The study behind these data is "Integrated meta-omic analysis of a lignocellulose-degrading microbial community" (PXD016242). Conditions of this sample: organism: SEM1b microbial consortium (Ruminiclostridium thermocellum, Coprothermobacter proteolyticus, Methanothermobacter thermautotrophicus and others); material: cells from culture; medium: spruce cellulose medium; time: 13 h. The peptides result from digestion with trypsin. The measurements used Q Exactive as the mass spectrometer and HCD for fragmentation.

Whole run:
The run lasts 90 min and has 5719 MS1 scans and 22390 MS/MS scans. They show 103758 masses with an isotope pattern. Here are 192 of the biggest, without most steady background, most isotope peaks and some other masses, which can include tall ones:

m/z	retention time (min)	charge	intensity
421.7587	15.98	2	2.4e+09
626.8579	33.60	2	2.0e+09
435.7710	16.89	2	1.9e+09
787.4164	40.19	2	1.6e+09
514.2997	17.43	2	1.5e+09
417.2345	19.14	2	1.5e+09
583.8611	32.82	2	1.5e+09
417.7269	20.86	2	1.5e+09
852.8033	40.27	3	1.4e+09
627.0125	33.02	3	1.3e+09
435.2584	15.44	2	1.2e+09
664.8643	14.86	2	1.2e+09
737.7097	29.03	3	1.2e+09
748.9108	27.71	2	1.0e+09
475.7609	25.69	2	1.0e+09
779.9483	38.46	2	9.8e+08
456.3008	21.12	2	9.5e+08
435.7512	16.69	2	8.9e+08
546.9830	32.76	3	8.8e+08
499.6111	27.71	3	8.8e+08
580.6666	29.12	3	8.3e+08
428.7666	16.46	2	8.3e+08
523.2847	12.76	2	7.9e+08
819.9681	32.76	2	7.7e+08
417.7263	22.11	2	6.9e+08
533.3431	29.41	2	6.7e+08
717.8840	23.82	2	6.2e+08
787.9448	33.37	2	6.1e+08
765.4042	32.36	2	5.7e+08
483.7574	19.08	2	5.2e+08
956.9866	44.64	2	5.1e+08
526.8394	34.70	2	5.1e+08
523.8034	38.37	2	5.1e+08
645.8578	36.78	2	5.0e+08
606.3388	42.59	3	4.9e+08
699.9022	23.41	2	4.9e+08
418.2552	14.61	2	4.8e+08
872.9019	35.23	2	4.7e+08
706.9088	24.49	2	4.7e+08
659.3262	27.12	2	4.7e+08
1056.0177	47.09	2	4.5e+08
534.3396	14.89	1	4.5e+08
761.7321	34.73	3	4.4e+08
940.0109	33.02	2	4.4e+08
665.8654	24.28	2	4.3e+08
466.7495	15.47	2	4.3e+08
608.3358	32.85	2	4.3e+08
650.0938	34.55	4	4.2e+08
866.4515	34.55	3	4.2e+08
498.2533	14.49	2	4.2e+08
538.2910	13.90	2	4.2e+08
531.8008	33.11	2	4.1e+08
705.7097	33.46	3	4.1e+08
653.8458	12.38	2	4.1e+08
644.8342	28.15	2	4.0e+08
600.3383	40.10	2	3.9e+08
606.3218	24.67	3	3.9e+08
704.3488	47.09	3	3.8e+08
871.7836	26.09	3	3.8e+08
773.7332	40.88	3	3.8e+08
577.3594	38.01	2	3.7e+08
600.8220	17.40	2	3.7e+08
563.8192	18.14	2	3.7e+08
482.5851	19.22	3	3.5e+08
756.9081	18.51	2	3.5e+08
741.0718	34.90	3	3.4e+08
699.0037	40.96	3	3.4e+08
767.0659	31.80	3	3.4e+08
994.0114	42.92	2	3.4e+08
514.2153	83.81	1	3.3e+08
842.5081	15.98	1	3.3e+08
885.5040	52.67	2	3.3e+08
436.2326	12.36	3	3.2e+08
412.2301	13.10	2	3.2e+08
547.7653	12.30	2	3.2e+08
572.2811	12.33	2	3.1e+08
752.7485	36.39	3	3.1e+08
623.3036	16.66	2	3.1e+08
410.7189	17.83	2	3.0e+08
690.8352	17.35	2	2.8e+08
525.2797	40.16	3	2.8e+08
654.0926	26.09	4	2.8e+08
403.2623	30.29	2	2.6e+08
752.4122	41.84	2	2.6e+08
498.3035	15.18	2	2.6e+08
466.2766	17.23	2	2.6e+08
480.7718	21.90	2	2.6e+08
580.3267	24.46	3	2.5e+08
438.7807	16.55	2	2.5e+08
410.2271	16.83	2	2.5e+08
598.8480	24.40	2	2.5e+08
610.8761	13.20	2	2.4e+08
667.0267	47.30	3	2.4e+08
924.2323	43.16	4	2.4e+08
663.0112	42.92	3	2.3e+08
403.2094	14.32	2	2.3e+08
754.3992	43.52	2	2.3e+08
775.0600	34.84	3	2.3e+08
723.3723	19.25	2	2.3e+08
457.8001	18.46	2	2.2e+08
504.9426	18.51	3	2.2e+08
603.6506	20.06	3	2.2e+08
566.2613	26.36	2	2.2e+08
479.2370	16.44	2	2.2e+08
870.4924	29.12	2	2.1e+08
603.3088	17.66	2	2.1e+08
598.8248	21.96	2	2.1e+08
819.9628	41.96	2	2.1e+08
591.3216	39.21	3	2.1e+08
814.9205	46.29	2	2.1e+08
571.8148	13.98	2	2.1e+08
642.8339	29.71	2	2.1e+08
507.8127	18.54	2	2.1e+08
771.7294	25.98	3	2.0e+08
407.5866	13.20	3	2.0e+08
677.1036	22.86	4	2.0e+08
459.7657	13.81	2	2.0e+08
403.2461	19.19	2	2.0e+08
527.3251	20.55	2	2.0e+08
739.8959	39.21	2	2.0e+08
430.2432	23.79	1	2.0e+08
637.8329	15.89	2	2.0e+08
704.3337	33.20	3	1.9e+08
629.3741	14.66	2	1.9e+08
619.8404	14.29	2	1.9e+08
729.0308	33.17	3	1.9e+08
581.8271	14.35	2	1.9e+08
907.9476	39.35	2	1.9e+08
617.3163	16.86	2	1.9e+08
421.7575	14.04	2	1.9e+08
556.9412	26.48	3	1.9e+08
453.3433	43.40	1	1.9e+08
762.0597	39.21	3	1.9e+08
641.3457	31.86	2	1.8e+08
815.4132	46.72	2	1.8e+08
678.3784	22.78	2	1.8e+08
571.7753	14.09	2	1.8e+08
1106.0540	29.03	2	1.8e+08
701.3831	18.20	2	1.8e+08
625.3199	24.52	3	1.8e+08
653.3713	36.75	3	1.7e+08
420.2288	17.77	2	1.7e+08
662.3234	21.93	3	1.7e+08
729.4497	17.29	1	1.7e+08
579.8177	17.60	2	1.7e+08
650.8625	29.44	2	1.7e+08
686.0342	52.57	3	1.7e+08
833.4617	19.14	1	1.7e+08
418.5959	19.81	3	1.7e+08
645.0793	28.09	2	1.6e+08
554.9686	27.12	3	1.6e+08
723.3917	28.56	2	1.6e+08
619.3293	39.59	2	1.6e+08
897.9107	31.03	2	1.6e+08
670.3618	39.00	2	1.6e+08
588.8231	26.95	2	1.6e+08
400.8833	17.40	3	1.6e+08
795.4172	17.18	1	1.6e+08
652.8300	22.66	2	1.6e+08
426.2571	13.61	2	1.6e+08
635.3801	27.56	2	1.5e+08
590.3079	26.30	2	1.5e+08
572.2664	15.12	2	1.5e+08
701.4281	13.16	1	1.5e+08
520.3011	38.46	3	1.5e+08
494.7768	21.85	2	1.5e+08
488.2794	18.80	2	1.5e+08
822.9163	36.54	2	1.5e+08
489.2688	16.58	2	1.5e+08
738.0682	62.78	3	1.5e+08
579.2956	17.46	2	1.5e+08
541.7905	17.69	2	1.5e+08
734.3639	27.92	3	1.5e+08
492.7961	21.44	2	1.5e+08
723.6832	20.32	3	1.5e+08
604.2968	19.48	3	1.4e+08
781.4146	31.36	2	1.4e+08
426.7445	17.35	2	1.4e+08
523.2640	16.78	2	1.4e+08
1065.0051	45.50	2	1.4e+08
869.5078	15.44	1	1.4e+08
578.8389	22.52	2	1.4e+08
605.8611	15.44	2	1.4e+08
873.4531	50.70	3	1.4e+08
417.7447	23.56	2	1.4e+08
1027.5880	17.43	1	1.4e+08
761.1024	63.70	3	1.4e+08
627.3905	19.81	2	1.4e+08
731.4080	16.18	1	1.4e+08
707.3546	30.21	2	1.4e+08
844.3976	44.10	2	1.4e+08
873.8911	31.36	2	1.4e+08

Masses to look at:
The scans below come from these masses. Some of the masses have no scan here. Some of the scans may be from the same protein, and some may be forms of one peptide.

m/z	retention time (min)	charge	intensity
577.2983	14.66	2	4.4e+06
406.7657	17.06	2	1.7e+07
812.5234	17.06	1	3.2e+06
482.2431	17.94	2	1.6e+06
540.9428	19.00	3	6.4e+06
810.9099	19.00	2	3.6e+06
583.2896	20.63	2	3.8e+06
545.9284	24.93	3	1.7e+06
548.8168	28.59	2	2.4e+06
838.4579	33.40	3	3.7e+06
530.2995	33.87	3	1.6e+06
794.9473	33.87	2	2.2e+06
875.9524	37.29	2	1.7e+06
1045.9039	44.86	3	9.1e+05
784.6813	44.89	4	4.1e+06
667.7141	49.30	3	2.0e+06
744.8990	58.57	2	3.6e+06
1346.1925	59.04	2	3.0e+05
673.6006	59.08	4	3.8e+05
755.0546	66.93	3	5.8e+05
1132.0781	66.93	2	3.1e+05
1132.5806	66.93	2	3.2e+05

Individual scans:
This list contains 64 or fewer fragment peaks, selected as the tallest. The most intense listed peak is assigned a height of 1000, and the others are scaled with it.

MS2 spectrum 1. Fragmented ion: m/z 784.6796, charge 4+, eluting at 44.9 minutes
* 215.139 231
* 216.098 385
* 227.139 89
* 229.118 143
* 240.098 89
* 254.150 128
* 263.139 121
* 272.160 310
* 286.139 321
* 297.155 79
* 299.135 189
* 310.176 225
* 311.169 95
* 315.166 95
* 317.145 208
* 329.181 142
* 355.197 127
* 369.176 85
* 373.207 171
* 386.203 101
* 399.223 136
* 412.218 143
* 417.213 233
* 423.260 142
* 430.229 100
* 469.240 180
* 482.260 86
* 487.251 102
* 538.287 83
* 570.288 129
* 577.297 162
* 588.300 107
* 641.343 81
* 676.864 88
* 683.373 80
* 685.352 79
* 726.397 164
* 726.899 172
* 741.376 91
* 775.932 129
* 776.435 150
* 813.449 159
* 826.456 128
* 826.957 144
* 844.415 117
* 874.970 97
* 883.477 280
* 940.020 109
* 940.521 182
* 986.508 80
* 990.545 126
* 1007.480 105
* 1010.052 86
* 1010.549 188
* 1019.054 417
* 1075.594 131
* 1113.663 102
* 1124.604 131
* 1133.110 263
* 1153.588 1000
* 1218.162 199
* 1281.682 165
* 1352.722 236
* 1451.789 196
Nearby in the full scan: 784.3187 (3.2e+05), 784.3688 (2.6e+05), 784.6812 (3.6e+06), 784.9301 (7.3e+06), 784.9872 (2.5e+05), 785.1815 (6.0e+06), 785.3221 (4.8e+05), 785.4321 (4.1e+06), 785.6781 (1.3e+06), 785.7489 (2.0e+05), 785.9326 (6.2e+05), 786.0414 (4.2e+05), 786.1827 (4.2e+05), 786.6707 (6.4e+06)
Top hit: SAITNTLGIDLGTLNTVVAKPAGDKFDIYK [almost certain, 99%]
Source protein: Cell shape-determining protein MreB (mreB, O27103, Methanothermobacter thermautotrophicus)
Fragment annotation: 215.139 [internal-IT], 216.098 [internal-TN], 229.118 [internal-ID], 254.150 [b3-H2O], 272.160 [b3], 286.139 [internal-GID], 297.155 [internal-NTV-H2O], 299.135 [internal-TNT-H2O], 310.176 [y2], 311.169 [internal-ITN-H2O], 315.166 [internal-NTV], 317.145 [internal-TNT], 329.181 [internal-ITN], 355.197 [b4-H2O], 373.207 [b4], 386.203 [internal-NTLG], 399.223 [internal-LGID], 423.260 [y3], 430.229 [internal-ITNT], 469.240 [b5-H2O], 487.251 [b5], 538.287 [y4], 570.288 [b6-H2O], 577.297 [y10^2], 588.300 [b6], 641.343 [y11^2], 676.864 [y12^2], 683.373 [b7-H2O], 685.352 [y5], 726.397 [y13^2], 726.899 [y13^2 isotope], 741.376 [b8-NH3], 775.932 [y14^2], 776.435 [y14^2 isotope], 813.449 [y6], 826.456 [y15^2], 826.957 [y15^2 isotope], 874.970 [y16-NH3^2], 883.477 [y16^2], 940.020 [y17^2], 940.521 [y17^2 isotope], 986.508 [b10], 990.545 [y18^2], 1010.052 [y19-H2O^2], 1010.549 [y19-NH3^2], 1019.054 [y19^2], 1075.594 [y20^2], 1124.604 [y21-NH3^2], 1133.110 [y21^2], 1153.588 [y10], 1218.162 [y23^2], 1281.682 [y11], 1352.722 [y12], 1451.789 [y13]

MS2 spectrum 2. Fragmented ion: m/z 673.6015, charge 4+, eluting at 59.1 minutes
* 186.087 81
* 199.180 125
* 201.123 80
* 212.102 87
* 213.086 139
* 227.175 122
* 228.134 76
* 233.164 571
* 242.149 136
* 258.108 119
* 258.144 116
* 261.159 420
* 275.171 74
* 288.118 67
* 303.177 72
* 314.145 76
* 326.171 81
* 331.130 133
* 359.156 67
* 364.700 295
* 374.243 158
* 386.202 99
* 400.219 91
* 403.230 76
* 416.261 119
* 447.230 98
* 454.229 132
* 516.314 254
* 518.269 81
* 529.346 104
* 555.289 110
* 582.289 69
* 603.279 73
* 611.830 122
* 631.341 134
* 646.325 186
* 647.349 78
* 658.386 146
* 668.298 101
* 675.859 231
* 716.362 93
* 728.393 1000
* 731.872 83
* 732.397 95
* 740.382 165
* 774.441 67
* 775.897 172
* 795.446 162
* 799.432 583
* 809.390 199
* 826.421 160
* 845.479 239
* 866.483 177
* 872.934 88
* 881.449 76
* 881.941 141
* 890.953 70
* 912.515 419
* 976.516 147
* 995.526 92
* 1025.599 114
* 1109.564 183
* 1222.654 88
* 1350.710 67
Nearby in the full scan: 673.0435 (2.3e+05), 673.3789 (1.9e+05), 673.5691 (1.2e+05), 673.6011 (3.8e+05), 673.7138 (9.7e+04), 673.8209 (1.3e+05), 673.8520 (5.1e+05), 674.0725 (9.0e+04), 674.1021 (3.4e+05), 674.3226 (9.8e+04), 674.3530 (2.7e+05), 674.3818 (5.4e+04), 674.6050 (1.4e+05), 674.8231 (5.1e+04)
Top hit: NAQDGISLIQTAEGALDEAH[+57.0215]AILQR [more likely than not, 65%]
Source protein: Flagellin (SAMN05660923_00219, A0A1H2QU08, Tepidimicrobium xylanilyticum), if the peptide is right
Fragment annotation: 186.087 [b2], 242.149 [internal-GAL], 258.108 [internal-AEG], 258.144 [internal-GIS], 303.177 [y2], 314.145 [b3], 359.156 [internal-TAEG], 416.261 [y3], 529.346 [y4], 555.289 [y9^2], 611.830 [y10^2], 647.349 [y11^2], 668.298 [b7-H2O], 675.859 [y12^2], 731.872 [y13-NH3^2], 740.382 [y13^2], 775.897 [y14^2], 826.421 [y15^2], 881.449 [y16-H2O^2], 881.941 [y16-NH3^2], 1109.564 [y9], 1222.654 [y10], 1350.710 [y12]

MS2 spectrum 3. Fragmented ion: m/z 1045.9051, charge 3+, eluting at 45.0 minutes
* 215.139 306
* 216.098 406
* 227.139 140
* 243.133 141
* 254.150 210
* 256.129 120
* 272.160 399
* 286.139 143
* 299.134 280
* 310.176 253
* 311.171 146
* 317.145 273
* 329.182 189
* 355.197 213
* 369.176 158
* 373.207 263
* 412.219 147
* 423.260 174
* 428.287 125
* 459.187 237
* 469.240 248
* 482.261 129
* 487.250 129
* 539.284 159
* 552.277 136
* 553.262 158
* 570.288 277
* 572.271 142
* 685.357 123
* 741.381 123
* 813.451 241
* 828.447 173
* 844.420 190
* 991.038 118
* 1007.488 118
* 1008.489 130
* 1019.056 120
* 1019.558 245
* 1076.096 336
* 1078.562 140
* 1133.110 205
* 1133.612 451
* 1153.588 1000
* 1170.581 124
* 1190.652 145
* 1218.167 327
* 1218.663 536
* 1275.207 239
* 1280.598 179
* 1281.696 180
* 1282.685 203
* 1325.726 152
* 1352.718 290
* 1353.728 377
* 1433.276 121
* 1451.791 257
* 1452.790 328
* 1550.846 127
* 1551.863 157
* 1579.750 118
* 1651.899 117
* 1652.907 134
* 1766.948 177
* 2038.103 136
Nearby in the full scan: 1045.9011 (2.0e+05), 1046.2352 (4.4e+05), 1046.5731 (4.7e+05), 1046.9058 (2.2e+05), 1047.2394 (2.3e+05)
The same neutral mass as scan 1, in a different charge state and at about the same time. Shared peaks include scan 1's y6, y10, y11, y12, y13, y19^2, y21^2 and y23^2.
Top hit: SAITNTLGIDLGTLNTVVAKPAGDKFDIYK [almost certain, 99%]
Source protein: Cell shape-determining protein MreB (mreB, O27103, Methanothermobacter thermautotrophicus)
Fragment annotation: 215.139 [internal-IT], 216.098 [internal-TN], 254.150 [b3-H2O], 272.160 [b3], 286.139 [internal-GID], 299.134 [internal-TNT-H2O], 310.176 [y2], 311.171 [internal-ITN-H2O], 317.145 [internal-TNT], 329.182 [internal-ITN], 355.197 [b4-H2O], 373.207 [b4], 423.260 [y3], 469.240 [b5-H2O], 487.250 [b5], 570.288 [b6-H2O], 685.357 [y5], 741.381 [b8-NH3], 813.451 [y6], 1019.056 [y19^2], 1019.558 [y19^2 isotope], 1076.096 [b22^2], 1133.110 [y21^2], 1133.612 [y21^2 isotope], 1153.588 [y10], 1218.167 [y23^2], 1218.663 [y23^2 isotope], 1281.696 [y11], 1352.718 [y12], 1353.728 [b14-NH3], 1451.791 [y13], 1452.790 [y13 isotope], 1550.846 [y14], 1651.899 [y15], 1652.907 [y15 isotope], 1766.948 [b18-NH3]

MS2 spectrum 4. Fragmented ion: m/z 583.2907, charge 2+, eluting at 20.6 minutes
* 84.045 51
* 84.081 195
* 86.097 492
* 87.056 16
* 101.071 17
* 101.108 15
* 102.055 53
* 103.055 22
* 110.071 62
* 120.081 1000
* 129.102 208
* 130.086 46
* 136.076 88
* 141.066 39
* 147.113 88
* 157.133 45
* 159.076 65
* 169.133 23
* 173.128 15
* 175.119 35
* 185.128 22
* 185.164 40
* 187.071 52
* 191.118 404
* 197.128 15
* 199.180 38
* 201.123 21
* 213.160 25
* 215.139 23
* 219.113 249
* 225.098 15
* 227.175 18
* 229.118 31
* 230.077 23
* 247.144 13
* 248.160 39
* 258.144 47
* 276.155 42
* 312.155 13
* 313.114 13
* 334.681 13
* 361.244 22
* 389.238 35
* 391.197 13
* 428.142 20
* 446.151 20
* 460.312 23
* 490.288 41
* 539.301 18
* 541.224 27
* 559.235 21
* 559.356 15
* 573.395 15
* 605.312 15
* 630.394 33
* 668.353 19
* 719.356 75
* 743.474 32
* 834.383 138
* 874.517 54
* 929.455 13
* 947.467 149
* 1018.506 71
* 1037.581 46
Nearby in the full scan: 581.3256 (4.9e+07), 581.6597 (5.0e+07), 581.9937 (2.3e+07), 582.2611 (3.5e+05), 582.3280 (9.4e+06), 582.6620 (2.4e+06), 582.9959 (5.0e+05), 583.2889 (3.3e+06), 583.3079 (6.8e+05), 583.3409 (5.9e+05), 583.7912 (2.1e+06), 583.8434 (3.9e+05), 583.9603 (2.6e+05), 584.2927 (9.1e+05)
Top hit: FALDNDTLEK [almost certain, 99%]
Source protein: tRNA-guanine transglycosylase, various specificities (Cthe_3185, A3DKA1, Acetivibrio thermocellus)
Fragment annotation: 84.045 [immonium E-H2O], 84.081 [immonium K-NH3], 86.097 [immonium L/I], 87.056 [immonium N], 101.108 [immonium K], 102.055 [immonium E], 120.081 [immonium F], 129.102 [y1-H2O], 130.086 [y1-NH3], 147.113 [y1], 157.133 [internal-AL-CO], 185.128 [internal-AL], 191.118 [a2], 197.128 [internal-TL-H2O], 201.123 [internal-LD-CO], 215.139 [internal-TL], 219.113 [b2], 229.118 [internal-LD], 230.077 [internal-DN], 258.144 [y2-H2O], 276.155 [y2], 389.238 [y3], 446.151 [internal-DNDT], 490.288 [y4], 605.312 [y5], 719.356 [y6], 834.383 [y7], 929.455 [y8-H2O], 947.467 [y8], 1018.506 [y9]

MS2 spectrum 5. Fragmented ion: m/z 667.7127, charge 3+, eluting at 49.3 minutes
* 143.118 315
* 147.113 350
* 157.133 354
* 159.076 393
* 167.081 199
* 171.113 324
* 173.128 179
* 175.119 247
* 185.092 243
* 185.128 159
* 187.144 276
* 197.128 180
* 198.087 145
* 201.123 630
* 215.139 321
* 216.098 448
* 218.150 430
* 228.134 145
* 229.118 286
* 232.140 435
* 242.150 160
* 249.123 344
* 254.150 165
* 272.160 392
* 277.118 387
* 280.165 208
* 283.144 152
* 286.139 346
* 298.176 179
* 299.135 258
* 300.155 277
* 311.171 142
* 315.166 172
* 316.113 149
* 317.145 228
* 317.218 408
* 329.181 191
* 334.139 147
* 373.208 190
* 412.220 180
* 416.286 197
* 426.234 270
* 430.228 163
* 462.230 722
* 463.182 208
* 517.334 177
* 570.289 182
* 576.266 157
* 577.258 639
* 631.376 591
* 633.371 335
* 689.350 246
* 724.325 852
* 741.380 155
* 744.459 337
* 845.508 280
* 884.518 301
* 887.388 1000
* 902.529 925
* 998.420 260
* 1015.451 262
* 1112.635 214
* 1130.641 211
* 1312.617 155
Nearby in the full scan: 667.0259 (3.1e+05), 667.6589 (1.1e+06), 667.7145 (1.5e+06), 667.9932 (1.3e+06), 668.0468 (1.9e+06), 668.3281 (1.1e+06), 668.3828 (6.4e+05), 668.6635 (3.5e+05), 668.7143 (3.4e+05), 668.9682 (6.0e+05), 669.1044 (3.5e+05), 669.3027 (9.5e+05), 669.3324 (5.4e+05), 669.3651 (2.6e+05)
Compared with scan 1, the neutral mass is about 1134.57 Da lighter. Recurring here: scan 1's b3 and b4. Shifted by that mass: that scan's y11 to 147.113 (y1 here), y12 to 218.150 (y2 here), y13 to 317.218 (y3 here).
Top hit: SAITNTLGIDLGTLNTVVAK [almost certain, 99%]
Source protein: Cell shape-determining protein MreB (mreB, O27103, Methanothermobacter thermautotrophicus)
Fragment annotation: 147.113 [y1], 159.076 [b2], 201.123 [y2-NH3], 218.150 [y2], 254.150 [b3-H2O], 272.160 [b3], 286.139 [internal-GID], 299.135 [internal-TNT-H2O], 311.171 [internal-ITN-H2O], 315.166 [internal-NTV], 317.145 [internal-TNT], 317.218 [y3], 329.181 [internal-ITN], 373.208 [b4], 416.286 [y4], 430.228 [internal-ITNT], 517.334 [y5], 570.289 [b6-H2O], 631.376 [y6], 741.380 [b8-NH3], 744.459 [y7], 845.508 [y8], 884.518 [y9-H2O], 902.529 [y9], 1112.635 [y11-H2O], 1130.641 [y11]

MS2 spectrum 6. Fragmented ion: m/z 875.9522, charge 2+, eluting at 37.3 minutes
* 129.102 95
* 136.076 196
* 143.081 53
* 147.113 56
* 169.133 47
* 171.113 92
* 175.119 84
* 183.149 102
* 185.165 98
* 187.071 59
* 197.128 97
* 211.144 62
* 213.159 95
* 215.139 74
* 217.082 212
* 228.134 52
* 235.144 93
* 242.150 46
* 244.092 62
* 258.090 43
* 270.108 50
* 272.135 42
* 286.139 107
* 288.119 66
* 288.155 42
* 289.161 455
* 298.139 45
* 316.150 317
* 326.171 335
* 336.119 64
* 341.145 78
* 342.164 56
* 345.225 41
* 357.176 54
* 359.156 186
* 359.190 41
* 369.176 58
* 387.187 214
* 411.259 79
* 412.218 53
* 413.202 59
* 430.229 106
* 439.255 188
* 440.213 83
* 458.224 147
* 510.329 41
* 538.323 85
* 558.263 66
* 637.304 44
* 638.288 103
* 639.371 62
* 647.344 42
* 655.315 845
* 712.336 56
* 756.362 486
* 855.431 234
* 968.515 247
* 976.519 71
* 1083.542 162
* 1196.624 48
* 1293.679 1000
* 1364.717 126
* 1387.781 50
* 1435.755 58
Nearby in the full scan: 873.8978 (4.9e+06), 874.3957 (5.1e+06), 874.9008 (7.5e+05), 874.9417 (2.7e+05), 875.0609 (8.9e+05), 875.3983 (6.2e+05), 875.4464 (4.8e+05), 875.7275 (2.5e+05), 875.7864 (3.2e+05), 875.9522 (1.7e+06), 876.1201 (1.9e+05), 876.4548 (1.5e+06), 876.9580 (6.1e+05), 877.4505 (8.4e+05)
Top hit: TDVAAPLDLVTPPGDNR [almost certain, 99%]
Source protein: tRNA-guanine transglycosylase, various specificities (Cthe_3185, A3DKA1, Acetivibrio thermocellus)
Fragment annotation: 143.081 [internal-AA], 171.113 [internal-VA], 175.119 [y1], 183.149 [internal-PL-CO], 185.165 [internal-LV-CO], 211.144 [internal-PL], 213.159 [internal-LV], 217.082 [b2], 242.150 [internal-VAA], 270.108 [internal-PGD], 272.135 [y2-NH3], 286.139 [internal-DVA], 288.155 [a3], 289.161 [y2], 298.139 [b3-H2O], 316.150 [b3], 326.171 [internal-PLD], 357.176 [internal-DVAA], 359.190 [a4], 369.176 [b4-H2O], 387.187 [b4], 411.259 [internal-LVTP], 430.229 [a5], 439.255 [internal-PLDL], 440.213 [b5-H2O], 458.224 [b5], 538.323 [internal-PLDLV], 558.263 [y5], 637.304 [y6-H2O], 638.288 [y6-NH3], 639.371 [internal-PLDLVT], 647.344 [y12^2], 655.315 [y6], 756.362 [y7], 855.431 [y8], 968.515 [y9], 1083.542 [y10], 1196.624 [y11], 1293.679 [y12], 1364.717 [y13], 1435.755 [y14]

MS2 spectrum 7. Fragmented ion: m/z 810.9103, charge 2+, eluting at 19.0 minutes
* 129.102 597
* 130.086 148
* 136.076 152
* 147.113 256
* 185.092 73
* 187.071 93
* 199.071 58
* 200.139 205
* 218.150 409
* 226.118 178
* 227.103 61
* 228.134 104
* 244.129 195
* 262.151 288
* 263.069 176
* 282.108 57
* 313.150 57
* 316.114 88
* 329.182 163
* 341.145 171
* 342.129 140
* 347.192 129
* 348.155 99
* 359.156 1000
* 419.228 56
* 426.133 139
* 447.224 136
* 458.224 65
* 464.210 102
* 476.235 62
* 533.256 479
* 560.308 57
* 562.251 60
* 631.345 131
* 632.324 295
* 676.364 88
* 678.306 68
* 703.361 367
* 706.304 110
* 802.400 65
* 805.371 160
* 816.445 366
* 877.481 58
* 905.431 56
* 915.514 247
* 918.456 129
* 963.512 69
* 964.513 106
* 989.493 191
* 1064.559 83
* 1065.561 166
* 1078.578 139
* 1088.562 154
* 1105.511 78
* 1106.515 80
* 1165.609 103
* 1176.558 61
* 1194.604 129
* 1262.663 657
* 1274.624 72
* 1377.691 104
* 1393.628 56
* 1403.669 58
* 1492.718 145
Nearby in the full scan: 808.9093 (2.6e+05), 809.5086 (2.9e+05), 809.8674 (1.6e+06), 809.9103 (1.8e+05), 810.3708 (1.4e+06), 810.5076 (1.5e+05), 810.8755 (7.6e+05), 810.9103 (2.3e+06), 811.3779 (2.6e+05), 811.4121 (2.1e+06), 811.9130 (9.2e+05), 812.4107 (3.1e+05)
Top hit: KDDPSYVLAVGEEAK [almost certain, 99%]
Source protein: Cell shape-determining protein MreB (mreB, O27103, Methanothermobacter thermautotrophicus)
Fragment annotation: 129.102 [y1-H2O], 130.086 [y1-NH3], 136.076 [immonium Y], 147.113 [y1], 185.092 [internal-PS], 187.071 [internal-GE], 200.139 [y2-H2O], 218.150 [y2], 226.118 [b2-H2O], 227.103 [b2-NH3], 228.134 [internal-AVG], 244.129 [b2], 316.114 [internal-GEE], 329.182 [y3-H2O], 341.145 [b3-H2O], 342.129 [b3-NH3], 347.192 [y3], 348.155 [internal-PSY], 359.156 [b3], 447.224 [internal-PSYV], 458.224 [y4-H2O], 476.235 [y4], 533.256 [y5], 560.308 [internal-PSYVL], 631.345 [internal-PSYVLA], 632.324 [y6], 678.306 [a6], 703.361 [y7], 706.304 [b6], 802.400 [prec-NH3^2], 805.371 [b7], 816.445 [y8], 915.514 [y9], 918.456 [b8], 989.493 [b9], 1078.578 [y10], 1088.562 [b10], 1165.609 [y11], 1262.663 [y12], 1274.624 [b12], 1377.691 [y13], 1403.669 [b13], 1492.718 [y14]

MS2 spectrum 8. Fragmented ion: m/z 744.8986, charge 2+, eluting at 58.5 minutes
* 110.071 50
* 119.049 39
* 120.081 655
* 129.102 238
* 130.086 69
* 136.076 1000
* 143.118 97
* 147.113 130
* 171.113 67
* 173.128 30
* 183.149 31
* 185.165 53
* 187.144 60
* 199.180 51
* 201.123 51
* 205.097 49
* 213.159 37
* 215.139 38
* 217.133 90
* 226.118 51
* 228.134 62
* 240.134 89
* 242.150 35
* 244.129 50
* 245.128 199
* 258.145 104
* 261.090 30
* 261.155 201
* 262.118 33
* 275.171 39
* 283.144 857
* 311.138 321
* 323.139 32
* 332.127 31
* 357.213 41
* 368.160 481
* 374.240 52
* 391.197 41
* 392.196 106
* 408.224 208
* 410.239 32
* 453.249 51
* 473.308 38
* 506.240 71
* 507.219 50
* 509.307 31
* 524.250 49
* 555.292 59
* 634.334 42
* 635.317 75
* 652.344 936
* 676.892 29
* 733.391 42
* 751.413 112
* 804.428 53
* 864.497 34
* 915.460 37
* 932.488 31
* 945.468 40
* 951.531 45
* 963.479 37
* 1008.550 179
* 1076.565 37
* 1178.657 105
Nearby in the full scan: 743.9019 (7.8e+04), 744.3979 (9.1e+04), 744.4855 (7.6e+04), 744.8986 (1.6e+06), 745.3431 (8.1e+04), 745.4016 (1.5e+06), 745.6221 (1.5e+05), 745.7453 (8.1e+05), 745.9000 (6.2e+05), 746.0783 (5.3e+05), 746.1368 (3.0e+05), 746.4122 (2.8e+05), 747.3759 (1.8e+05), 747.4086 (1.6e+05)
Top hit: YFGLGSLVPFFNK [almost certain, 99%]
Source protein: tRNA-guanine transglycosylase, various specificities (Cthe_3185, A3DKA1, Acetivibrio thermocellus)
Fragment annotation: 120.081 [immonium F], 129.102 [y1-H2O], 130.086 [y1-NH3], 136.076 [immonium Y], 143.118 [internal-GL-CO], 147.113 [y1], 171.113 [internal-GL], 173.128 [internal-SL-CO], 185.165 [internal-LV-CO], 201.123 [internal-SL], 205.097 [internal-FG], 213.159 [internal-LV], 217.133 [internal-PF-CO], 228.134 [internal-GLG], 240.134 [internal-LGS-H2O], 244.129 [y2-NH3], 245.128 [internal-PF], 258.145 [internal-LGS], 261.155 [y2], 262.118 [internal-FN], 283.144 [a2], 311.138 [b2], 357.213 [internal-GSLV], 368.160 [b3], 391.197 [y3-NH3], 392.196 [internal-PFF], 408.224 [y3], 506.240 [internal-PFFN], 555.292 [y4], 635.317 [y5-NH3], 652.344 [y5], 751.413 [y6], 864.497 [y7], 951.531 [y8], 1008.550 [y9], 1178.657 [y11]
Apparently also in the isolation window: TLGTLM[+15.9949]SSGVLLIQAMEVVQK, charge 3, m/z 745.41; its peaks: 215.139 [b2], 275.171 [y2], 374.240 [y3], 473.308 [y4], 733.391 [y6], 804.428 [y7], 932.488 [y8], 963.479 [b10], 1076.565 [b11]

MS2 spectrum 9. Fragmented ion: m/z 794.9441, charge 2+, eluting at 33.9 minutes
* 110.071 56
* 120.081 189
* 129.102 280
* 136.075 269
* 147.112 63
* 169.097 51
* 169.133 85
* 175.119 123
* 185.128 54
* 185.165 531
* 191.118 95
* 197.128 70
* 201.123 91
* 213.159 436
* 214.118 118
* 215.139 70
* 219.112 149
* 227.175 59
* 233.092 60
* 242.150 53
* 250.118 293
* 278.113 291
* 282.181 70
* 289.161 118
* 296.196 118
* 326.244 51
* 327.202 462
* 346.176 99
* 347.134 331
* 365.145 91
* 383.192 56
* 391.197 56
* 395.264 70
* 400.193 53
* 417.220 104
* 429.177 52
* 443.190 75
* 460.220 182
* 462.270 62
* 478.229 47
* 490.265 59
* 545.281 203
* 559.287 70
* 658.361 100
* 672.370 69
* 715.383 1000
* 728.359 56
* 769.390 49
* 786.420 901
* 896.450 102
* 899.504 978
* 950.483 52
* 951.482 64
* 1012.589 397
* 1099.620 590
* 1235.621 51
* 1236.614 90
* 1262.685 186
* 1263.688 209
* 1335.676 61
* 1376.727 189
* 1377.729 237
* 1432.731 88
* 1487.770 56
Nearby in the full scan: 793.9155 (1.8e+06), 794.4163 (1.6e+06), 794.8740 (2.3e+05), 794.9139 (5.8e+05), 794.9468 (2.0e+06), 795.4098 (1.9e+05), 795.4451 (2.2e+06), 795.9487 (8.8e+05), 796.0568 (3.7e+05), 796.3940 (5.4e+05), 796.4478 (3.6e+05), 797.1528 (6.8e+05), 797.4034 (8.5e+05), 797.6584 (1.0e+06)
Top hit: LVNYSILAGIQQGGR [almost certain, 99%]
Source protein: tRNA-guanine transglycosylase, various specificities (Cthe_3185, A3DKA1, Acetivibrio thermocellus)
Fragment annotation: 136.075 [immonium Y], 175.119 [y1], 185.128 [internal-LA], 185.165 [a2], 201.123 [internal-SI], 213.159 [b2], 214.118 [internal-VN], 227.175 [internal-IL], 242.150 [internal-IQ], 250.118 [internal-NY-CO], 278.113 [internal-NY], 289.161 [y3], 327.202 [b3], 347.134 [internal-NYS-H2O], 365.145 [internal-NYS], 400.193 [y4-NH3], 417.220 [y4], 462.270 [a4], 478.229 [internal-NYSI], 490.265 [b4], 545.281 [y5], 559.287 [b5-H2O], 658.361 [y6], 672.370 [b6-H2O], 715.383 [y7], 769.390 [y8-NH3], 786.420 [y8], 899.504 [y9], 1012.589 [y10], 1099.620 [y11], 1262.685 [y12], 1263.688 [y12 isotope], 1376.727 [y13], 1377.729 [y13 isotope]

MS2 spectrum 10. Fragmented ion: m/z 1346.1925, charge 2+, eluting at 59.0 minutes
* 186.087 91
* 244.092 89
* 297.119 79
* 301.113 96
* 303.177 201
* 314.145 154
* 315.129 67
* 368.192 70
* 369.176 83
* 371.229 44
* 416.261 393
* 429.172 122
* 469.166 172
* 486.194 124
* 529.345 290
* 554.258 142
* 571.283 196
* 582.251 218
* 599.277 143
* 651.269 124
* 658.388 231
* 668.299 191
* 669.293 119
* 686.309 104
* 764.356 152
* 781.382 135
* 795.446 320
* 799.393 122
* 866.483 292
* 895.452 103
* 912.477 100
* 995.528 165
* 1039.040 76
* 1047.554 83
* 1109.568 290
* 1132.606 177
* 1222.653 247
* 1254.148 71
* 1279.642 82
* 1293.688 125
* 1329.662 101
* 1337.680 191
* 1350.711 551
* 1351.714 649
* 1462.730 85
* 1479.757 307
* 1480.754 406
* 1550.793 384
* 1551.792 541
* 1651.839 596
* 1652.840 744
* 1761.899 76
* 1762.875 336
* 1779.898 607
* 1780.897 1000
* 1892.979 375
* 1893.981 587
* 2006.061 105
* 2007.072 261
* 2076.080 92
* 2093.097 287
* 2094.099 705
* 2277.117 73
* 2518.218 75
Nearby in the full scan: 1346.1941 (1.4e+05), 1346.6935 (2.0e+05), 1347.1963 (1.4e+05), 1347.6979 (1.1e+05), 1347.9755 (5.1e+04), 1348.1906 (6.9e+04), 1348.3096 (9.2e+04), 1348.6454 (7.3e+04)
Top hit: NAQDGISLIQTAEGALDEAH[+57.0215]AILQR [more likely than not, 65%]
Source protein: Flagellin (SAMN05660923_00219, A0A1H2QU08, Tepidimicrobium xylanilyticum), if the peptide is right
Fragment annotation: 186.087 [b2], 244.092 [internal-QD], 297.119 [b3-NH3], 301.113 [internal-QDG], 303.177 [y2], 314.145 [b3], 315.129 [internal-AQD], 371.229 [internal-GISL], 416.261 [y3], 429.172 [b4], 469.166 [b5-NH3], 486.194 [b5], 529.345 [y4], 571.283 [a6], 582.251 [b6-NH3], 599.277 [b6], 668.299 [b7-H2O], 686.309 [b7], 781.382 [b8-H2O], 799.393 [b8], 895.452 [b9-NH3], 912.477 [b9], 1109.568 [y9], 1222.653 [y10], 1293.688 [y11], 1337.680 [prec-NH3^2], 1350.711 [y12], 1351.714 [y12 isotope], 1462.730 [y13-NH3], 1479.757 [y13], 1480.754 [y13 isotope], 1550.793 [y14], 1551.792 [y14 isotope], 1651.839 [y15], 1652.840 [y15 isotope], 1761.899 [y16-H2O], 1762.875 [y16-NH3], 1779.898 [y16], 1780.897 [y16 isotope], 1892.979 [y17], 1893.981 [y17 isotope], 2006.061 [y18], 2076.080 [y19-NH3], 2093.097 [y19], 2094.099 [y19 isotope]

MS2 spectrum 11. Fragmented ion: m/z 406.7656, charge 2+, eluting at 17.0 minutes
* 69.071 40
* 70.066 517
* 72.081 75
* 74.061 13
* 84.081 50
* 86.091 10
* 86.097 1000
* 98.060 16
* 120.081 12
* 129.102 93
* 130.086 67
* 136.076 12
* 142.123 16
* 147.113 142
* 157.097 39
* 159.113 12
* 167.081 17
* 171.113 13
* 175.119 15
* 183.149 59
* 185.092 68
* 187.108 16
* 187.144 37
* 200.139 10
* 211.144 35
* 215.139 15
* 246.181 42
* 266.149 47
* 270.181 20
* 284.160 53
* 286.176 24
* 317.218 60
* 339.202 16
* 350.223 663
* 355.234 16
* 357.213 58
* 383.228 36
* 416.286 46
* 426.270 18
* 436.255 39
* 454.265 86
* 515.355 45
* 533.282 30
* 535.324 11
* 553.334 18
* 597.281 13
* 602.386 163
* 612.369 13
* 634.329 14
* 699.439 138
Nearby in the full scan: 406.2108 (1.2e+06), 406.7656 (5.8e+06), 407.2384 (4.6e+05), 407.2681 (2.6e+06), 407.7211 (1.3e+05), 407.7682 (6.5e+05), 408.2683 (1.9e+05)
Top hit: IPSVVAVK [almost certain, 99%]
Source protein: Cell shape-determining protein MreB (mreB, O27103, Methanothermobacter thermautotrophicus)
Fragment annotation: 70.066 [immonium P], 72.081 [immonium V], 84.081 [immonium K-NH3], 86.097 [immonium L/I], 129.102 [y1-H2O], 130.086 [y1-NH3], 147.113 [y1], 157.097 [internal-PS-CO], 159.113 [internal-SV-CO], 167.081 [internal-PS-H2O], 171.113 [internal-VA], 183.149 [a2], 185.092 [internal-PS], 187.108 [internal-SV], 211.144 [b2], 246.181 [y2], 266.149 [internal-PSV-H2O], 270.181 [a3], 284.160 [internal-PSV], 286.176 [internal-SVV], 317.218 [y3], 350.223 [y7^2], 357.213 [internal-SVVA], 383.228 [internal-PSVV], 416.286 [y4], 454.265 [internal-PSVVA], 515.355 [y5], 553.334 [internal-PSVVAV], 602.386 [y6], 699.439 [y7]

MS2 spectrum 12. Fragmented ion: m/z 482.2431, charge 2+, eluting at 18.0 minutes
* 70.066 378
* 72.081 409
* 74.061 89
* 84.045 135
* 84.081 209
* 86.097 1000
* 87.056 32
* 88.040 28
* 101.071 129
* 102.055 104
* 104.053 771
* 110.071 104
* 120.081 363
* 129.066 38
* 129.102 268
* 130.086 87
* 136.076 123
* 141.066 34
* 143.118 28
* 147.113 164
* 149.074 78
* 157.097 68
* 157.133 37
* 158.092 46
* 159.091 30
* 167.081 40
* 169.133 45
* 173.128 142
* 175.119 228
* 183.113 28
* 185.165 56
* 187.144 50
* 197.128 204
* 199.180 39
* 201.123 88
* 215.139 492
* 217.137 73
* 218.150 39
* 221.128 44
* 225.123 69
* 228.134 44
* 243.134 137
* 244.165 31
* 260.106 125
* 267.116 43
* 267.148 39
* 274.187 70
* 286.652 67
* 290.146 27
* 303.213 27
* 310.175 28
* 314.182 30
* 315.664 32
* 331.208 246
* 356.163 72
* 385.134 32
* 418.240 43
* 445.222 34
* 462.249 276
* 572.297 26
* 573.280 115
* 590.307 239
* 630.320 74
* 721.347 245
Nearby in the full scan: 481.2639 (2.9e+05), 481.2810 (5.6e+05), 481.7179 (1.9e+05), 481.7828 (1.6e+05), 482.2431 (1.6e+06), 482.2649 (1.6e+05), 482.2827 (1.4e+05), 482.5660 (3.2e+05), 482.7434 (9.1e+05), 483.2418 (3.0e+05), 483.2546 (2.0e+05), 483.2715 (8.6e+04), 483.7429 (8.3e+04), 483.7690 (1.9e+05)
Top hit: ELMQMGVR [almost certain, 99%]
Source protein: tRNA-guanine transglycosylase, various specificities (Cthe_3185, A3DKA1, Acetivibrio thermocellus)
Fragment annotation: 72.081 [immonium V], 84.045 [immonium E-H2O], 86.097 [immonium L/I], 101.071 [immonium Q], 102.055 [a1], 104.053 [immonium M], 129.102 [internal-GV-CO], 157.097 [internal-GV], 158.092 [y1-NH3], 175.119 [y1], 215.139 [a2], 225.123 [b2-H2O], 243.134 [b2], 260.106 [internal-MQ], 274.187 [y2], 314.182 [y3-NH3], 331.208 [y3], 356.163 [b3-H2O], 445.222 [y4-NH3], 462.249 [y4], 573.280 [y5-NH3], 590.307 [y5], 721.347 [y6]

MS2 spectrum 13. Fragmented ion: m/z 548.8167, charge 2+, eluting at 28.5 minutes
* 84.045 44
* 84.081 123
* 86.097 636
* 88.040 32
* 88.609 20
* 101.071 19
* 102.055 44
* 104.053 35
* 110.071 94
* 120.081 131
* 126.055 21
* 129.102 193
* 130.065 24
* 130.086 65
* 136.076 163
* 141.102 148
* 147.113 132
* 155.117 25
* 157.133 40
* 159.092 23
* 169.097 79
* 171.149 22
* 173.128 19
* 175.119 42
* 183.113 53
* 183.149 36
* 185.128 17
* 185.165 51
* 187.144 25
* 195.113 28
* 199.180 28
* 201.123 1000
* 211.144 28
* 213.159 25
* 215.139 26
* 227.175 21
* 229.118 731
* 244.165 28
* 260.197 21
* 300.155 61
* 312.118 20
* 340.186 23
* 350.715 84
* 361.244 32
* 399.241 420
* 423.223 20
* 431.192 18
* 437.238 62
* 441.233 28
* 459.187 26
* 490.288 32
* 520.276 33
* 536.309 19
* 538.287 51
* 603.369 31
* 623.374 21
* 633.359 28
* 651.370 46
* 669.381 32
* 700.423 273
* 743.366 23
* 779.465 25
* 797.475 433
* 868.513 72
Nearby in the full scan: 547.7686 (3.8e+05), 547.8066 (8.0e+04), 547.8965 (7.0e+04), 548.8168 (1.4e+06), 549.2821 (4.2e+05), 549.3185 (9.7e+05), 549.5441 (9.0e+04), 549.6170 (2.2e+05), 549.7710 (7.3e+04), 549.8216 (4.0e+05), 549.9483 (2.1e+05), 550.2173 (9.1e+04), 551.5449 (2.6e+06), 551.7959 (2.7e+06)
Top hit: DLAPPLETIK [almost certain, 99%]
Source protein: Stage 0 sporulation protein A homolog (Cthe_0725, A3DDD1, Acetivibrio thermocellus)
Fragment annotation: 84.045 [immonium E-H2O], 84.081 [immonium K-NH3], 86.097 [immonium L/I], 88.040 [a1], 102.055 [immonium E], 129.102 [y1-H2O], 130.086 [y1-NH3], 141.102 [internal-AP-CO], 147.113 [y1], 157.133 [internal-LA-CO], 169.097 [internal-AP], 183.149 [internal-PL-CO], 185.128 [internal-LA], 187.144 [internal-TI-CO], 195.113 [internal-PP], 201.123 [a2], 211.144 [internal-PL], 215.139 [internal-TI], 229.118 [b2], 260.197 [y2], 300.155 [b3], 340.186 [internal-PLE], 350.715 [y6^2], 361.244 [y3], 399.241 [y7^2], 437.238 [internal-PPLE], 441.233 [internal-PLET], 490.288 [y4], 538.287 [internal-PPLET], 603.369 [y5], 651.370 [internal-PPLETI], 700.423 [y6], 779.465 [y7-H2O], 797.475 [y7], 868.513 [y8]

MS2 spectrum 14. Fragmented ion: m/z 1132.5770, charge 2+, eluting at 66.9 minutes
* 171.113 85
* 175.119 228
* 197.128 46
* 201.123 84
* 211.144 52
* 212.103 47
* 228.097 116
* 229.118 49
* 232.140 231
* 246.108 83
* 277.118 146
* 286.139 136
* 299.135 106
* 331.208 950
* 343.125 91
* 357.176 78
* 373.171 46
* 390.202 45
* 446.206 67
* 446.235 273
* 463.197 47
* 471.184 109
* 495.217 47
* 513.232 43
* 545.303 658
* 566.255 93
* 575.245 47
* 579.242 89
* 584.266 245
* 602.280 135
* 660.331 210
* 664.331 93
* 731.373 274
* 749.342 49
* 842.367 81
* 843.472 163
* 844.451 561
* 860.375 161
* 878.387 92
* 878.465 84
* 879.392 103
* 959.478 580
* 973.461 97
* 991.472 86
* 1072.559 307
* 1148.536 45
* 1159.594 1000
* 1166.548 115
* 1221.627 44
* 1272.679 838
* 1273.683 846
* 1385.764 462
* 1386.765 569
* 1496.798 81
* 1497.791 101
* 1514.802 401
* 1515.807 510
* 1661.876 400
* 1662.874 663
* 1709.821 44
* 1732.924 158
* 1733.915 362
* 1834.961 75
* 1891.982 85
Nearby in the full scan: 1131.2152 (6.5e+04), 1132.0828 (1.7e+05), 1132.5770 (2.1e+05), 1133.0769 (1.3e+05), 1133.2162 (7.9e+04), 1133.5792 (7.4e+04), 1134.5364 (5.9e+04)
Top hit: GLDSGTAFEILSIDIADVDVGR as its M+1 isotope [almost certain, 99%]
Source protein: Flotillin-like protein FloA (yqfA, F4LSY3, Tepidanaerobacter acetatoxydans)
Fragment annotation: 171.113 [b2], 175.119 [y1], 201.123 [internal-LS], 228.097 [internal-SGT-H2O], 229.118 [internal-LD], 232.140 [y2], 246.108 [internal-SGT], 277.118 [internal-FE], 286.139 [b3], 331.208 [y3], 373.171 [b4], 390.202 [internal-FEI], 446.235 [y4], 513.232 [b6-H2O], 545.303 [y5], 584.266 [b7-H2O], 602.280 [b7], 660.331 [y6], 731.373 [y7], 749.342 [b8], 844.451 [y8], 860.375 [b9-H2O], 878.387 [b9], 879.392 [b9 isotope], 959.478 [y9], 973.461 [b10-H2O], 991.472 [b10], 1072.559 [y10], 1159.594 [y11], 1272.679 [y12], 1273.683 [y12 isotope], 1385.764 [y13], 1386.765 [y13 isotope], 1496.798 [y14-H2O], 1497.791 [y14-H2O isotope], 1514.802 [y14], 1515.807 [y14 isotope], 1661.876 [y15], 1662.874 [y15 isotope], 1732.924 [y16], 1733.915 [y16 isotope]

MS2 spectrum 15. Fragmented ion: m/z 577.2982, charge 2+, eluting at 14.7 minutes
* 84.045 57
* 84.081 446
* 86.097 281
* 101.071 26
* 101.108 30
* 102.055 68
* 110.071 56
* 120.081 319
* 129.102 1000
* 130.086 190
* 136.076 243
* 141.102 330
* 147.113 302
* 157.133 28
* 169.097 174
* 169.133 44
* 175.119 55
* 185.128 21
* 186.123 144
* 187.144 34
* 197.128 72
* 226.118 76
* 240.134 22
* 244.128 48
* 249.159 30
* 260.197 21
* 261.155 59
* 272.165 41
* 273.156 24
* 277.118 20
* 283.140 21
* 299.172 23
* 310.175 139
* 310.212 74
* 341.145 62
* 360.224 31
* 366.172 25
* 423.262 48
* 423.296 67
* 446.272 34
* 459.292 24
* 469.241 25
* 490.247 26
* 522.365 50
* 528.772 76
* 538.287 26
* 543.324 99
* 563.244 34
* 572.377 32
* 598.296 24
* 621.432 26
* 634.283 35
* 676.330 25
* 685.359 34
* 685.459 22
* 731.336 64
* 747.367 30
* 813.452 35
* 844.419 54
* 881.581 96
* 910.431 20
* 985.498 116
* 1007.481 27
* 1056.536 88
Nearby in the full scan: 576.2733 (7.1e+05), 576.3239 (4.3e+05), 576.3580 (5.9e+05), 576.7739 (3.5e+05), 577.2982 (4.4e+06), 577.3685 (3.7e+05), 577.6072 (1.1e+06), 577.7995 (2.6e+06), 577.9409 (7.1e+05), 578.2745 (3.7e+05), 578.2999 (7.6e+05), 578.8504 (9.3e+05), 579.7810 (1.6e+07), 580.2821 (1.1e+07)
Against scan 1, this peptide measures about 1982.11 Da lighter. Recurring here: that scan's y2, y3, y4, y5 and y6.
Top hit: PAGDKFDIYK [almost certain, 99%]
Source protein: Cell shape-determining protein MreB (mreB, O27103, Methanothermobacter thermautotrophicus)
Fragment annotation: 84.081 [immonium K-NH3], 86.097 [immonium L/I], 101.108 [immonium K], 120.081 [immonium F], 129.102 [y1-H2O], 130.086 [y1-NH3], 136.076 [immonium Y], 141.102 [a2], 147.113 [y1], 169.097 [b2], 226.118 [b3], 244.128 [internal-DK], 310.175 [y2], 341.145 [b4], 366.172 [b7^2], 423.262 [y3], 469.241 [b5], 528.772 [y9^2], 538.287 [y4], 598.296 [b6-H2O], 685.359 [y5], 731.336 [b7], 813.452 [y6], 844.419 [b8], 985.498 [y8], 1007.481 [b9], 1056.536 [y9]

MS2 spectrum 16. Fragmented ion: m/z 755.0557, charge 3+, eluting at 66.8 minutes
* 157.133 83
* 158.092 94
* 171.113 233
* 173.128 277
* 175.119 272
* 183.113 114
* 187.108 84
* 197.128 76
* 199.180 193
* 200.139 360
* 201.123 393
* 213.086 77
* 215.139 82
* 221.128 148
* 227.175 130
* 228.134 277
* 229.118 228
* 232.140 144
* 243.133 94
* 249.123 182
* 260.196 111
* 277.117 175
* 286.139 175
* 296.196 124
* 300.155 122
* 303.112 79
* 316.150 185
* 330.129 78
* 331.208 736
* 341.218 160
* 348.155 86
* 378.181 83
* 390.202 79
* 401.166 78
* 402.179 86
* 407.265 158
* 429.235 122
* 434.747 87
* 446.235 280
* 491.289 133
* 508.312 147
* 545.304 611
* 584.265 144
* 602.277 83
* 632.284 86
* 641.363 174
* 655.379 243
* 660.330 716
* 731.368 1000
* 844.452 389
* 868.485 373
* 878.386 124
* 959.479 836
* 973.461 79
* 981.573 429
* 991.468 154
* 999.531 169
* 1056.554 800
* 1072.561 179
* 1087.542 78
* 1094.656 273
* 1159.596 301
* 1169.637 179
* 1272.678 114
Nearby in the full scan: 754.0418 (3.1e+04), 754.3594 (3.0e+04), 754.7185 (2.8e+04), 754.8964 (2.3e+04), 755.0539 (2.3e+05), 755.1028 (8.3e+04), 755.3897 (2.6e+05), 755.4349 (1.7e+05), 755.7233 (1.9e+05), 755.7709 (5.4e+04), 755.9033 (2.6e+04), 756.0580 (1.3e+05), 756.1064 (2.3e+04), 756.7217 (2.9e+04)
Top hit: GLDSGTAFEILSIDIADVDVGR [almost certain, 99%]
Source protein: Flotillin-like protein FloA (yqfA, F4LSY3, Tepidanaerobacter acetatoxydans)
Fragment annotation: 158.092 [y1-NH3], 171.113 [b2], 173.128 [internal-LS-CO], 175.119 [y1], 183.113 [internal-LS-H2O], 199.180 [internal-IL-CO], 201.123 [internal-LS], 215.139 [internal-EI-CO], 227.175 [internal-IL], 229.118 [internal-LD], 232.140 [y2], 243.133 [internal-EI], 249.123 [internal-FE-CO], 277.117 [internal-FE], 286.139 [b3], 300.155 [internal-DIA], 316.150 [internal-LDS], 330.129 [internal-DVD], 331.208 [y3], 348.155 [internal-AFE], 390.202 [internal-FEI], 401.166 [internal-ADVD], 429.235 [internal-LSID], 446.235 [y4], 545.304 [y5], 584.265 [b7-H2O], 602.277 [b7], 660.330 [y6], 731.368 [y7], 844.452 [y8], 878.386 [b9], 959.479 [y9], 973.461 [b10-H2O], 991.468 [b10], 1072.561 [y10], 1159.596 [y11], 1272.678 [y12]

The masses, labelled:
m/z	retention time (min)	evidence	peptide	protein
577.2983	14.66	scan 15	PAGDKFDIYK	mreB
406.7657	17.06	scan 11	IPSVVAVK	mreB
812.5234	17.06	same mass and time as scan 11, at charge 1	IPSVVAVK	mreB
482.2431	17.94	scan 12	ELMQMGVR	tRNA-guanine transglycosylase, various specificities (A3DKA1)
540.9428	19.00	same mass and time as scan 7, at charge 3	KDDPSYVLAVGEEAK	mreB
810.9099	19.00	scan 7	KDDPSYVLAVGEEAK	mreB
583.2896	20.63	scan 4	FALDNDTLEK	tRNA-guanine transglycosylase, various specificities (A3DKA1)
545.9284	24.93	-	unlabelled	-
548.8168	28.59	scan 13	DLAPPLETIK	Stage 0 sporulation protein A homolog (A3DDD1)
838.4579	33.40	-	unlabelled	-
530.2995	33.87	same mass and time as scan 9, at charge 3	LVNYSILAGIQQGGR	tRNA-guanine transglycosylase, various specificities (A3DKA1)
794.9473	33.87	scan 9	LVNYSILAGIQQGGR	tRNA-guanine transglycosylase, various specificities (A3DKA1)
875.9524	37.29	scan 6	TDVAAPLDLVTPPGDNR	tRNA-guanine transglycosylase, various specificities (A3DKA1)
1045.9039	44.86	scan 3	SAITNTLGIDLGTLNTVVAKPAGDKFDIYK	mreB
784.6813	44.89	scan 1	SAITNTLGIDLGTLNTVVAKPAGDKFDIYK	mreB
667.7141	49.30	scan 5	SAITNTLGIDLGTLNTVVAK	mreB
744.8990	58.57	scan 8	YFGLGSLVPFFNK	tRNA-guanine transglycosylase, various specificities (A3DKA1)
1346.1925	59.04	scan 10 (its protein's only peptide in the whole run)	NAQDGISLIQTAEGALDEAH[+57.0215]AILQR (uncertain)	Flagellin (A0A1H2QU08), if the peptide is right (rests on one peptide)
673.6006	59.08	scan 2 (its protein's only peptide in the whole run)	NAQDGISLIQTAEGALDEAH[+57.0215]AILQR (uncertain)	Flagellin (A0A1H2QU08), if the peptide is right (rests on one peptide)
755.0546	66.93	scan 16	GLDSGTAFEILSIDIADVDVGR	yqfA
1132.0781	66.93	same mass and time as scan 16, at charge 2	GLDSGTAFEILSIDIADVDVGR	yqfA
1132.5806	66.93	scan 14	GLDSGTAFEILSIDIADVDVGR as its M+1 isotope	yqfA

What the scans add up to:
- Scans 1, 3, 5, 7, 11 and 15: 5 peptides of Cell shape-determining protein MreB (mreB, O27103, Methanothermobacter thermautotrophicus). These scans cover residues 16-68 of its 356 residues.
- Scans 4, 6, 8, 9 and 12: 5 peptides of tRNA-guanine transglycosylase, various specificities (Cthe_3185, A3DKA1, Acetivibrio thermocellus). These scans cover residues 109-125, 145-159, 170-190 and 308-317 of its 344 residues.